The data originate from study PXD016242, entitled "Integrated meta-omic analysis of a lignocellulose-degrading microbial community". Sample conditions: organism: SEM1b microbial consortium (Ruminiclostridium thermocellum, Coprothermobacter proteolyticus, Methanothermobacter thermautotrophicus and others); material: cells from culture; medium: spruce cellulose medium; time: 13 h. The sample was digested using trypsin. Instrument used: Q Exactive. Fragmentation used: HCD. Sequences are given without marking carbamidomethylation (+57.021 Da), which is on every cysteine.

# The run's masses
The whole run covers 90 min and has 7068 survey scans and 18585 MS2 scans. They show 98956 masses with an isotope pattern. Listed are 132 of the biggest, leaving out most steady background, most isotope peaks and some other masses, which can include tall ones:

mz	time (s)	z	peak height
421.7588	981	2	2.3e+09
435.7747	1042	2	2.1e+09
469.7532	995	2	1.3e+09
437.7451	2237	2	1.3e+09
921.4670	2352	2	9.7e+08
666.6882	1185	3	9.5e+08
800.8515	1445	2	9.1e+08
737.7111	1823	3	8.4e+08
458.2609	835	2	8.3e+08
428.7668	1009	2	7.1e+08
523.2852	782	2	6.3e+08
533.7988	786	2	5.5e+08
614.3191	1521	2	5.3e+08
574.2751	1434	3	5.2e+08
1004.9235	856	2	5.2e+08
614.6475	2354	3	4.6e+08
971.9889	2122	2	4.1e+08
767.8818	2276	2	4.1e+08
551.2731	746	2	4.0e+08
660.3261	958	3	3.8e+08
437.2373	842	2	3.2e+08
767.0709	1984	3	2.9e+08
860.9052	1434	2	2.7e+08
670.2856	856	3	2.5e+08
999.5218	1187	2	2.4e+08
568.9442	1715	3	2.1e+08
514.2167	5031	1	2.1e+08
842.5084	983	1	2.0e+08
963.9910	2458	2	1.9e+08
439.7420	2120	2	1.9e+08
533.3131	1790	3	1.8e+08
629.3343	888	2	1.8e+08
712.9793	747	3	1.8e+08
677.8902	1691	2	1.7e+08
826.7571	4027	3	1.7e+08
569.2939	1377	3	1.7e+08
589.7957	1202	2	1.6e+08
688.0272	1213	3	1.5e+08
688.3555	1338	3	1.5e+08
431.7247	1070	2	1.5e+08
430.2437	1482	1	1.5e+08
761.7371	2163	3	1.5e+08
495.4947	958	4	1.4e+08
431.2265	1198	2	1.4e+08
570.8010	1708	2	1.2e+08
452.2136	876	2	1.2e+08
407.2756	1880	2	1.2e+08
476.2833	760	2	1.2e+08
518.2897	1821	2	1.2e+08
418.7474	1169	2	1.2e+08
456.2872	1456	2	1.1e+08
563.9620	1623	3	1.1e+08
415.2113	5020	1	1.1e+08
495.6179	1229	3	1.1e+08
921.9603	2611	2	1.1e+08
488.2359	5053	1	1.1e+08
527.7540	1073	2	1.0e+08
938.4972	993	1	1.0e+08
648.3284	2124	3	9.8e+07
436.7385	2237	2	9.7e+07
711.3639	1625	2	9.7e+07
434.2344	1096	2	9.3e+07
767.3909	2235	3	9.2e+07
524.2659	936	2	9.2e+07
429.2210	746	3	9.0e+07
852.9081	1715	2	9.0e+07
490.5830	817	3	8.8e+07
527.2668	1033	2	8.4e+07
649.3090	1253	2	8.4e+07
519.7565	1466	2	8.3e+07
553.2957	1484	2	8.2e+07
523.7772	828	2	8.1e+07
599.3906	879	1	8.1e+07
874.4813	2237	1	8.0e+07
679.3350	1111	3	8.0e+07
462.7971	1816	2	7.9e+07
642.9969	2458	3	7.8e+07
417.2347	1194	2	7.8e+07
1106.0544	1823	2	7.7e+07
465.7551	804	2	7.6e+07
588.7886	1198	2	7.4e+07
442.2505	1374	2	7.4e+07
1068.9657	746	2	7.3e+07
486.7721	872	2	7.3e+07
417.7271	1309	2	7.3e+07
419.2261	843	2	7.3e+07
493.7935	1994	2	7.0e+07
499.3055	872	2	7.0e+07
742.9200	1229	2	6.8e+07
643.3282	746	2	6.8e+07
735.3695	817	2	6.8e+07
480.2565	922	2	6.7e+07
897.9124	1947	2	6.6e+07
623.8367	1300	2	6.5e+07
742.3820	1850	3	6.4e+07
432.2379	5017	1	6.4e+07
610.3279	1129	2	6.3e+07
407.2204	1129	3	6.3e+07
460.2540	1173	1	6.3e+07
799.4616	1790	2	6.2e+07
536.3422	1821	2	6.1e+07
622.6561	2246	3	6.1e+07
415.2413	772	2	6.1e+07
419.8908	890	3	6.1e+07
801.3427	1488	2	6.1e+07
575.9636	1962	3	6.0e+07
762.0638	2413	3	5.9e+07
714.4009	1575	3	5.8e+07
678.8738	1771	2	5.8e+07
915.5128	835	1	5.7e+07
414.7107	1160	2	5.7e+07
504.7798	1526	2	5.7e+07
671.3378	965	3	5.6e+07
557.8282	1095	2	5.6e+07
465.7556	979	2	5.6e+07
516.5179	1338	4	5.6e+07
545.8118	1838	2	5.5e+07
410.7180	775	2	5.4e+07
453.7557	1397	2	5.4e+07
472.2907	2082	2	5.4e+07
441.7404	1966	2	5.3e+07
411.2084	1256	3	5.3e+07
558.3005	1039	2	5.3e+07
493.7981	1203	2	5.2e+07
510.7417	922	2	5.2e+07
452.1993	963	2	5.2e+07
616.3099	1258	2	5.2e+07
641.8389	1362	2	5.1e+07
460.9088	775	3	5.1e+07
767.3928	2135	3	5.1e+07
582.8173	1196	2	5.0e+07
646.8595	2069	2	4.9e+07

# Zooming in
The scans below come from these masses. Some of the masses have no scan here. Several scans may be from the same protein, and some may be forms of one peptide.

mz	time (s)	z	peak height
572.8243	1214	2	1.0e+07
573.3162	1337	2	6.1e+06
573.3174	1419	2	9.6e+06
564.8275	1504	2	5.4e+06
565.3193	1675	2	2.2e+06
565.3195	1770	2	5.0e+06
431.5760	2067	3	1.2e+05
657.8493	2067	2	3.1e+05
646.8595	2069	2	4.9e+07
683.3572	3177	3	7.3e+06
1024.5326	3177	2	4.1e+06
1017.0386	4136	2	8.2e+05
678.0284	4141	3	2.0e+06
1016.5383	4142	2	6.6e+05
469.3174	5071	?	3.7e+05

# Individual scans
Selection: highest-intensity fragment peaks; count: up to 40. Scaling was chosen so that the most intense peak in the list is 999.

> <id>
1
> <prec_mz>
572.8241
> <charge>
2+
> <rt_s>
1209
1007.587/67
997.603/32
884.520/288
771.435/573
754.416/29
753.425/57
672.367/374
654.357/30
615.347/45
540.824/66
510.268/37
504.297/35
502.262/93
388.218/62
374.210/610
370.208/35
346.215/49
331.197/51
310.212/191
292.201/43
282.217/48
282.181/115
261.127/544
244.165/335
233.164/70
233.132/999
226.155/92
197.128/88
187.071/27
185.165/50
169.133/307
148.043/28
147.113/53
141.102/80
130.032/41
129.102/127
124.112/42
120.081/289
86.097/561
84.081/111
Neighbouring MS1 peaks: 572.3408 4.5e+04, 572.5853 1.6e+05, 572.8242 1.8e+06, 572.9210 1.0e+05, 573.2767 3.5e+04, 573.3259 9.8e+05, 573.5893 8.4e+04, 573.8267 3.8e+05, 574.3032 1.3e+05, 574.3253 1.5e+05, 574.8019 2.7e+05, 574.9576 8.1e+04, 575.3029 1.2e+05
Call: M(+15.99)LIVGINGSPK (0.99)
From: NADPH-dependent FMN reductase (Cthe_0870, A3DDS5, Acetivibrio thermocellus)
Fragment assignments:
147.113  y1+
244.165  y2+
331.197  y3+
388.218  y4+
502.262  y5+
615.347  y6+
672.367  y7+
771.435  y8+
884.520  y9+
997.603  y10+
261.127  b2+
374.210  b3+
129.102  y1-H2O+
226.155  y2-H2O+
370.208  y4-H2O+
654.357  y7-H2O+
753.425  y8-H2O+
754.416  y8-NH3+
197.128  b2-CH4SO+
310.212  b3-CH4SO+
233.132  a2+
346.215  a3+
540.824  precursor-CH4SO++
84.081  K-NH3 immonium
86.097  L/I immonium

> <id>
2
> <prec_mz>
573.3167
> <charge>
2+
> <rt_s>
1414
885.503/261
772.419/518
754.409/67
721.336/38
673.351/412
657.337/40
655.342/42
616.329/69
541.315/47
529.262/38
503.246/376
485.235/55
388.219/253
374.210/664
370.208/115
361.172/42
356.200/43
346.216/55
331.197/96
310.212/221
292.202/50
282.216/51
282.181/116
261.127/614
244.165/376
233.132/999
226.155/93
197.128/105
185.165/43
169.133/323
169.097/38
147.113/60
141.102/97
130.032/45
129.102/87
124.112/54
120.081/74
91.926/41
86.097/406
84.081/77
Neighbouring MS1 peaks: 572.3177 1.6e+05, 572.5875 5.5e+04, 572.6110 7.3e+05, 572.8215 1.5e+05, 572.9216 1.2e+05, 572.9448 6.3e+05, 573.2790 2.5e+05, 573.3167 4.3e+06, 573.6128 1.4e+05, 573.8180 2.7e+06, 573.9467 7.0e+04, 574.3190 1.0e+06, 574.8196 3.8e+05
Against scan 1, the neutral mass is about 0.99 Da heavier. Recurring here: that scan's b2+, b3+, y1+, y2+, y3+ and y4+. Moved by the same mass: scan 1's y5+ to 503.246, y6+ to 616.329, y7+ to 673.351, y8+ to 772.419, y9+ to 885.503.
Call: M(+15.99)LIVGIN(+0.98)GSPK (0.99)
From: NADPH-dependent FMN reductase (Cthe_0870, A3DDS5, Acetivibrio thermocellus)
Fragment assignments:
147.113  y1+
244.165  y2+
331.197  y3+
388.219  y4+
503.246  y5+
616.329  y6+
673.351  y7+
772.419  y8+
885.503  y9+
261.127  b2+
374.210  b3+
129.102  y1-H2O+
226.155  y2-H2O+
370.208  y4-H2O+
485.235  y5-H2O+
655.342  y7-H2O+
754.409  y8-H2O+
197.128  b2-CH4SO+
310.212  b3-CH4SO+
356.200  b3-H2O+
233.132  a2+
346.216  a3+
541.315  precursor-CH4SO++
84.081  K-NH3 immonium
86.097  L/I immonium

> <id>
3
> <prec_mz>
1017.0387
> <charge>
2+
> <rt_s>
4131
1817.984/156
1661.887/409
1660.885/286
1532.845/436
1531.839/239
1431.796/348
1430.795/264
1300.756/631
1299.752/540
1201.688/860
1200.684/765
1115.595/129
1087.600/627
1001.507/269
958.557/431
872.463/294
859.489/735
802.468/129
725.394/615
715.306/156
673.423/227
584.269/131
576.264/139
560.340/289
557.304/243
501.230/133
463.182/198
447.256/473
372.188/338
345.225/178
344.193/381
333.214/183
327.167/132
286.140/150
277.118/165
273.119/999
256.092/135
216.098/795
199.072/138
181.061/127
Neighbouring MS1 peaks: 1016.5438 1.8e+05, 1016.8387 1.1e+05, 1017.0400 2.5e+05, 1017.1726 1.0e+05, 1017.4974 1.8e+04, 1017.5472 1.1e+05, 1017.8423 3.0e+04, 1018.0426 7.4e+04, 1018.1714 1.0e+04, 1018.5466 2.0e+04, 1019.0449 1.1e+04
Call: SQGVETMVLEVGELLNSVK as its M+1 isotope (0.99)
From: NADPH-dependent FMN reductase (Cthe_0870, A3DDS5, Acetivibrio thermocellus)
Fragment assignments:
333.214  y3+
447.256  y4+
560.340  y5+
673.423  y6+
802.468  y7+
859.489  y8+
958.557  y9+
1087.600  y10+
1200.684  y11+
1299.752  y12+
1430.795  y13+
1531.839  y14+
1660.885  y15+
216.098  b2+
273.119  b3+
372.188  b4+
501.230  b5+
199.072  b2-NH3+
256.092  b3-NH3+
584.269  b6-H2O+
715.306  b7-H2O+
344.193  a4+
286.140  int GVE
1201.688  y11+ isotope
1300.756  y12+ isotope
1431.796  y13+ isotope
1532.845  y14+ isotope
1661.887  y15+ isotope

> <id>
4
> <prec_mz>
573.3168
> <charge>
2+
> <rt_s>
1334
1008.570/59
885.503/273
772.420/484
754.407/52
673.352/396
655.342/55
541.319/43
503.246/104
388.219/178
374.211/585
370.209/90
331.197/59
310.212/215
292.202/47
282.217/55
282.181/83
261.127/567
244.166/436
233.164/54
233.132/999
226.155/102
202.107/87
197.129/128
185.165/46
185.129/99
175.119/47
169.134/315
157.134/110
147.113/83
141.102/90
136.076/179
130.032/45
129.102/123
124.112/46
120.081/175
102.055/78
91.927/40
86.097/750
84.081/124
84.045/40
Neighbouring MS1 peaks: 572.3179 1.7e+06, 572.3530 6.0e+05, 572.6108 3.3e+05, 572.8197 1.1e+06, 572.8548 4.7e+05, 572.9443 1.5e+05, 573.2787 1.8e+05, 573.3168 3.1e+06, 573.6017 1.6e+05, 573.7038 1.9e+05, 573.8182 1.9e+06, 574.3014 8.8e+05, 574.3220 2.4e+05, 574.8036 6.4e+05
The same precursor as scan 2. The peaks in common include scan 2's y1+, y2+, y3+, y4+, y5+, y7+, y8+ and y9+.
Call: M(+15.99)LIVGIN(+0.98)GSPK (0.99)
From: NADPH-dependent FMN reductase (Cthe_0870, A3DDS5, Acetivibrio thermocellus)
Fragment assignments:
147.113  y1+
244.166  y2+
331.197  y3+
388.219  y4+
503.246  y5+
673.352  y7+
772.420  y8+
885.503  y9+
261.127  b2+
374.211  b3+
129.102  y1-H2O+
226.155  y2-H2O+
370.209  y4-H2O+
655.342  y7-H2O+
754.407  y8-H2O+
197.129  b2-CH4SO+
310.212  b3-CH4SO+
233.132  a2+
541.319  precursor-CH4SO++
84.081  K-NH3 immonium
86.097  L/I immonium

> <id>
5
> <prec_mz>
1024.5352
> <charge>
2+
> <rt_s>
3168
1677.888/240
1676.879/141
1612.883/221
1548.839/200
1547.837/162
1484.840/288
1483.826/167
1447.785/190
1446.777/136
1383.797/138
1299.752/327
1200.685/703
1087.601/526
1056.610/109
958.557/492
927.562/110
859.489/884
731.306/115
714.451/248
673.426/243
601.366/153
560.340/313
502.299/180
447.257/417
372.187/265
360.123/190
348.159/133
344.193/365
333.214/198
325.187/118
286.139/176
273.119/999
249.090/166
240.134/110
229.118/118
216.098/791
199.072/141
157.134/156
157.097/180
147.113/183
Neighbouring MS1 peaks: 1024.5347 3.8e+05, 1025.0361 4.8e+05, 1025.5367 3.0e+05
Call: SQGVETM(+15.99)VLEVGELLNSVK (0.99)
From: NADPH-dependent FMN reductase (Cthe_0870, A3DDS5, Acetivibrio thermocellus)
Fragment assignments:
147.113  y1+
333.214  y3+
447.257  y4+
560.340  y5+
673.426  y6+
859.489  y8+
958.557  y9+
1087.601  y10+
1200.685  y11+
1299.752  y12+
1446.777  y13+
1547.837  y14+
1676.879  y15+
216.098  b2+
273.119  b3+
372.187  b4+
1612.883  y15-CH4SO+
199.072  b2-NH3+
731.306  b7-H2O+
344.193  a4+
157.097  int GV
229.118  int VE
249.090  int TM(+15.99)
286.139  int GVE
348.159  int TM(+15.99)V
1447.785  y13+ isotope
1548.839  y14+ isotope
1677.888  y15+ isotope

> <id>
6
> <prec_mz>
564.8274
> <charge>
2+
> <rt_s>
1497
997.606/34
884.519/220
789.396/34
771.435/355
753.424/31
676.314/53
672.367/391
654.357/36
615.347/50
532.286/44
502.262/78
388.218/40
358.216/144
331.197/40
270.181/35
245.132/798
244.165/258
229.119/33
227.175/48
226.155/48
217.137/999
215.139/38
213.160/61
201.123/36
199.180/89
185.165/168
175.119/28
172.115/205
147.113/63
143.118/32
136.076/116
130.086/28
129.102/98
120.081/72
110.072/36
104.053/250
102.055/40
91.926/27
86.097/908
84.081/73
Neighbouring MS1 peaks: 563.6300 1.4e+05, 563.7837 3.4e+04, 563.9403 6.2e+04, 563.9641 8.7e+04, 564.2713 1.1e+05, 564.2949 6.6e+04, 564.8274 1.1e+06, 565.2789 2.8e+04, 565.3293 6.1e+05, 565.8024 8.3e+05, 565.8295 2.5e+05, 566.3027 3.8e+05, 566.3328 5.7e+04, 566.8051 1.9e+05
Against scan 1, the neutral mass is about 15.99 Da lighter. Recurring here: that scan's y3+, y4+, y5+, y6+, y7+, y8+, y9+ and y10+. Shifted by that mass: that scan's b2+ to 245.132, b3+ to 358.216.
Call: MLIVGINGSPK (0.99)
From: NADPH-dependent FMN reductase (Cthe_0870, A3DDS5, Acetivibrio thermocellus)
Fragment assignments:
147.113  y1+
244.165  y2+
331.197  y3+
388.218  y4+
502.262  y5+
615.347  y6+
672.367  y7+
771.435  y8+
884.519  y9+
997.606  y10+
245.132  b2+
358.216  b3+
129.102  y1-H2O+
130.086  y1-NH3+
226.155  y2-H2O+
654.357  y7-H2O+
753.424  y8-H2O+
217.137  a2+
185.165  int IV-CO
199.180  int LI-CO
213.160  int IV
227.175  int LI
270.181  int IVG
84.081  K-NH3 immonium
86.097  L/I immonium
104.053  M immonium

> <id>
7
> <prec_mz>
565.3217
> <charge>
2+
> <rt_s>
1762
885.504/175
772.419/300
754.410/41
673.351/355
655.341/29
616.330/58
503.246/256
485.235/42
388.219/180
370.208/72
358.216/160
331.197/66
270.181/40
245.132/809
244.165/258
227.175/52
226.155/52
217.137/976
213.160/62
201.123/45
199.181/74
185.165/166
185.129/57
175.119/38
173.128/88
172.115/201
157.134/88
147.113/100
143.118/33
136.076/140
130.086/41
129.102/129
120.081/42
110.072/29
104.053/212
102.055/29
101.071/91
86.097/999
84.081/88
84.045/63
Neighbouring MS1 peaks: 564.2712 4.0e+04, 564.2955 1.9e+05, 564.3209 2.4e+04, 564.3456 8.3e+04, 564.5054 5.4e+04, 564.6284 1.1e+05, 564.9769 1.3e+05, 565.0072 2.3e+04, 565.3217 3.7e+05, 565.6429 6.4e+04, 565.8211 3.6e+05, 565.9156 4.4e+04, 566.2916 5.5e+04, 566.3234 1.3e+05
Relative to scan 6, the neutral mass is about 0.99 Da heavier. Recurring here: scan 6's b2+, b3+, y1+, y2+, y3+ and y4+. Shifted by that mass: that scan's y5+ to 503.246, y6+ to 616.330, y7+ to 673.351, y8+ to 772.419, y9+ to 885.504.
Call: MLIVGIN(+0.98)GSPK (0.99)
From: NADPH-dependent FMN reductase (Cthe_0870, A3DDS5, Acetivibrio thermocellus)
Fragment assignments:
147.113  y1+
244.165  y2+
331.197  y3+
388.219  y4+
503.246  y5+
616.330  y6+
673.351  y7+
772.419  y8+
885.504  y9+
245.132  b2+
358.216  b3+
129.102  y1-H2O+
130.086  y1-NH3+
226.155  y2-H2O+
370.208  y4-H2O+
485.235  y5-H2O+
655.341  y7-H2O+
754.410  y8-H2O+
217.137  a2+
185.165  int IV-CO
199.181  int LI-CO
213.160  int IV
227.175  int LI
270.181  int IVG
84.081  K-NH3 immonium
86.097  L/I immonium
104.053  M immonium

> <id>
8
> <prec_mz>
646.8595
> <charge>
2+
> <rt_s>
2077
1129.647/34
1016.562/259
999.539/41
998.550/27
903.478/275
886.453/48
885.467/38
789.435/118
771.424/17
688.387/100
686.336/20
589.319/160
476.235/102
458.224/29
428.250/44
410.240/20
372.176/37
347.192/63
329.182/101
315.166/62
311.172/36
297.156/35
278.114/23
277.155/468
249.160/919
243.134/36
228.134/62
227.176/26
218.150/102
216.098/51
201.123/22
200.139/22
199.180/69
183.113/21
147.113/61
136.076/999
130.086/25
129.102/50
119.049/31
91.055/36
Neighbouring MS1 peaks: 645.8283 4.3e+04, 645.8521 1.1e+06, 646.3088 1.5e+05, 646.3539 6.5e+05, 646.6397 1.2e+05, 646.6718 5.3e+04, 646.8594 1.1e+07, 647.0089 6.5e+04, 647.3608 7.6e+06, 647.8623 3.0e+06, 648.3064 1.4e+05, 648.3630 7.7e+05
Call: YLINTVLEEAK (0.99)
From: NADPH-dependent FMN reductase (Cthe_0870, A3DDS5, Acetivibrio thermocellus)
Fragment assignments:
147.113  y1+
218.150  y2+
347.192  y3+
476.235  y4+
589.319  y5+
688.387  y6+
789.435  y7+
903.478  y8+
1016.562  y9+
1129.647  y10+
277.155  b2+
129.102  y1-H2O+
130.086  y1-NH3+
200.139  y2-H2O+
201.123  y2-NH3+
329.182  y3-H2O+
458.224  y4-H2O+
771.424  y7-H2O+
885.467  y8-H2O+
886.453  y8-NH3+
998.550  y9-H2O+
999.539  y9-NH3+
249.160  a2+
199.180  int LI-CO
216.098  int NT
227.176  int LI
228.134  int IN
243.134  int LE
297.156  int NTV-H2O
315.166  int NTV
372.176  int LEE
428.250  int INTV
136.076  Y immonium

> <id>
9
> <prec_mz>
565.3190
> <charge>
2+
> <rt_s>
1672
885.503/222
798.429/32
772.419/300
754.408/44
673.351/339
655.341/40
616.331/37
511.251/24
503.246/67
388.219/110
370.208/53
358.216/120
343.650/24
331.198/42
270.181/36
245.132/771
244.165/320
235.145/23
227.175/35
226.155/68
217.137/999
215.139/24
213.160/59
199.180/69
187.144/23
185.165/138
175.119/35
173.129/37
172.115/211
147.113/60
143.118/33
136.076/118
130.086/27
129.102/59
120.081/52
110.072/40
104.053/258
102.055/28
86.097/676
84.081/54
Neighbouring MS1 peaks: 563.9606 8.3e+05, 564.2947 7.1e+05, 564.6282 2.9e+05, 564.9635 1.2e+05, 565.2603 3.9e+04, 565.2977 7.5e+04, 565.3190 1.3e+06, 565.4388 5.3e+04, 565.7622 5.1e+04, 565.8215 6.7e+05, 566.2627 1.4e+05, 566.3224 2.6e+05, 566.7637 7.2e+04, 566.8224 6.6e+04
The same precursor as scan 7, but 2 min earlier. Shared peaks include that scan's y2+, y3+, y4+, y5+, y6+, y7+, y8+ and y9+.
Call: MLIVGIN(+0.98)GSPK (0.99)
From: NADPH-dependent FMN reductase (Cthe_0870, A3DDS5, Acetivibrio thermocellus)
Fragment assignments:
147.113  y1+
244.165  y2+
331.198  y3+
388.219  y4+
503.246  y5+
616.331  y6+
673.351  y7+
772.419  y8+
885.503  y9+
245.132  b2+
358.216  b3+
129.102  y1-H2O+
130.086  y1-NH3+
226.155  y2-H2O+
370.208  y4-H2O+
655.341  y7-H2O+
754.408  y8-H2O+
217.137  a2+
185.165  int IV-CO
199.180  int LI-CO
213.160  int IV
227.175  int LI
270.181  int IVG
84.081  K-NH3 immonium
86.097  L/I immonium
104.053  M immonium

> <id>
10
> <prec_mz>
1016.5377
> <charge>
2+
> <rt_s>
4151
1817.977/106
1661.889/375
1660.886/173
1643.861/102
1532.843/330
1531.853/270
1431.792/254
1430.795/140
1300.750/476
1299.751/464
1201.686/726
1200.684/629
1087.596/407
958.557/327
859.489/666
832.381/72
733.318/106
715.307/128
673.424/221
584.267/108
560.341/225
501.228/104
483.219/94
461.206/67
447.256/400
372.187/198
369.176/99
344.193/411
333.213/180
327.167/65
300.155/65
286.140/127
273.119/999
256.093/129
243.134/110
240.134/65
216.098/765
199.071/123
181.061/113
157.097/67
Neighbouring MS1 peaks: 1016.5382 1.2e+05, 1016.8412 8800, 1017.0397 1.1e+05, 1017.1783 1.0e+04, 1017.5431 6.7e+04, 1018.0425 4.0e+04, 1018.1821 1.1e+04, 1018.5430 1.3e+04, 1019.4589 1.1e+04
Against scan 5, this peptide measures about 16.00 Da lighter. The peaks in common include that scan's y4+, y5+, y6+, y8+, y9+, y10+, y11+ and y12+. Shifted by that mass: scan 5's y13+ to 1430.795, y14+ to 1531.853, y15+ to 1660.886.
Call: SQGVETMVLEVGELLNSVK (0.99)
From: NADPH-dependent FMN reductase (Cthe_0870, A3DDS5, Acetivibrio thermocellus)
Fragment assignments:
333.213  y3+
447.256  y4+
560.341  y5+
673.424  y6+
859.489  y8+
958.557  y9+
1087.596  y10+
1200.684  y11+
1299.751  y12+
1430.795  y13+
1531.853  y14+
1660.886  y15+
216.098  b2+
273.119  b3+
372.187  b4+
501.228  b5+
733.318  b7+
832.381  b8+
1643.861  y15-NH3+
199.071  b2-NH3+
256.093  b3-NH3+
483.219  b5-H2O+
584.267  b6-H2O+
715.307  b7-H2O+
344.193  a4+
157.097  int GV
243.134  int LE
286.140  int GVE
300.155  int GEL
461.206  int VETM
1201.686  y11+ isotope
1300.750  y12+ isotope
1532.843  y14+ isotope

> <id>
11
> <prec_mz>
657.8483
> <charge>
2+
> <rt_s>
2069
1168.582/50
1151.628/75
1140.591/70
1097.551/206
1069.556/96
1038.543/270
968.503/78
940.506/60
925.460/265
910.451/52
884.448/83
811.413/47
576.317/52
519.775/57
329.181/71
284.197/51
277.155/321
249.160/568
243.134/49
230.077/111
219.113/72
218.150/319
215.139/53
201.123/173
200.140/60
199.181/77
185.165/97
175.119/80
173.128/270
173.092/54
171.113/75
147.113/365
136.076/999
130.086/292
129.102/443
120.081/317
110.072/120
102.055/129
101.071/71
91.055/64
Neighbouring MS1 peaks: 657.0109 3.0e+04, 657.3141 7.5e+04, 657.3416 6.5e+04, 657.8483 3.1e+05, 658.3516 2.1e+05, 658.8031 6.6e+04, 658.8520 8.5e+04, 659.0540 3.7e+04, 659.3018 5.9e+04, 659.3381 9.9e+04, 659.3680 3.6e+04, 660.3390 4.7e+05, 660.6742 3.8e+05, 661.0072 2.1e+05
Against scan 8, the neutral mass is about 21.98 Da heavier. Shared peaks include that scan's b2+, y1+ and y2+. Moved by the same mass: scan 8's y7+ to 811.413, y8+ to 925.460, y9+ to 1038.543, y10+ to 1151.628.
Call: YLINTVLEEAK, carrying a sodium ion in place of a proton (+21.982 Da) at an undetermined site (0.90)
From: NADPH-dependent FMN reductase (Cthe_0870, A3DDS5, Acetivibrio thermocellus)
Fragment assignments:
147.113  y1+
218.150  y2+
811.413  y7+
925.460  y8+
1038.543  y9+
519.775  y9++
1151.628  y10+
576.317  y10++
277.155  b2+
968.503  b8+
1097.551  b9+
1168.582  b10+
129.102  y1-H2O+
130.086  y1-NH3+
200.140  y2-H2O+
201.123  y2-NH3+
329.181  y3-H2O+
249.160  a2+
940.506  a8+
1069.556  a9+
1140.591  a10+
102.055  E immonium
136.076  Y immonium

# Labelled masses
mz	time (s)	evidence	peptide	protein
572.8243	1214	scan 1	M(+15.99)LIVGINGSPK	NADPH-dependent FMN reductase (A3DDS5)
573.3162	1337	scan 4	M(+15.99)LIVGIN(+0.98)GSPK	NADPH-dependent FMN reductase (A3DDS5)
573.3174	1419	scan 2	M(+15.99)LIVGIN(+0.98)GSPK	NADPH-dependent FMN reductase (A3DDS5)
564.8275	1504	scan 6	MLIVGINGSPK	NADPH-dependent FMN reductase (A3DDS5)
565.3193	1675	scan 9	MLIVGIN(+0.98)GSPK	NADPH-dependent FMN reductase (A3DDS5)
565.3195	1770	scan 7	MLIVGIN(+0.98)GSPK	NADPH-dependent FMN reductase (A3DDS5)
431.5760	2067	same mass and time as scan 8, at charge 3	YLINTVLEEAK	NADPH-dependent FMN reductase (A3DDS5)
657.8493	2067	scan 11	YLINTVLEEAK with a sodium ion in place of a proton (+21.982 Da) (unlocalised)	NADPH-dependent FMN reductase (A3DDS5)
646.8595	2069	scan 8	YLINTVLEEAK	NADPH-dependent FMN reductase (A3DDS5)
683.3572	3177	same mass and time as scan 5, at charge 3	SQGVETM(+15.99)VLEVGELLNSVK	NADPH-dependent FMN reductase (A3DDS5)
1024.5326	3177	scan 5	SQGVETM(+15.99)VLEVGELLNSVK	NADPH-dependent FMN reductase (A3DDS5)
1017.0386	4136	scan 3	SQGVETMVLEVGELLNSVK as its M+1 isotope	NADPH-dependent FMN reductase (A3DDS5)
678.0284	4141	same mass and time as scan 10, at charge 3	SQGVETMVLEVGELLNSVK	NADPH-dependent FMN reductase (A3DDS5)
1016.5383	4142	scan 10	SQGVETMVLEVGELLNSVK	NADPH-dependent FMN reductase (A3DDS5)
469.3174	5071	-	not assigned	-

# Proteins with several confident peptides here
- Scans 1, 2, 3, 4, 5, 6, 7, 8, 9, 10 and 11: 3 peptides of NADPH-dependent FMN reductase (Cthe_0870, A3DDS5, Acetivibrio thermocellus). These scans cover residues 1-11 and 18-47 of its 195 residues.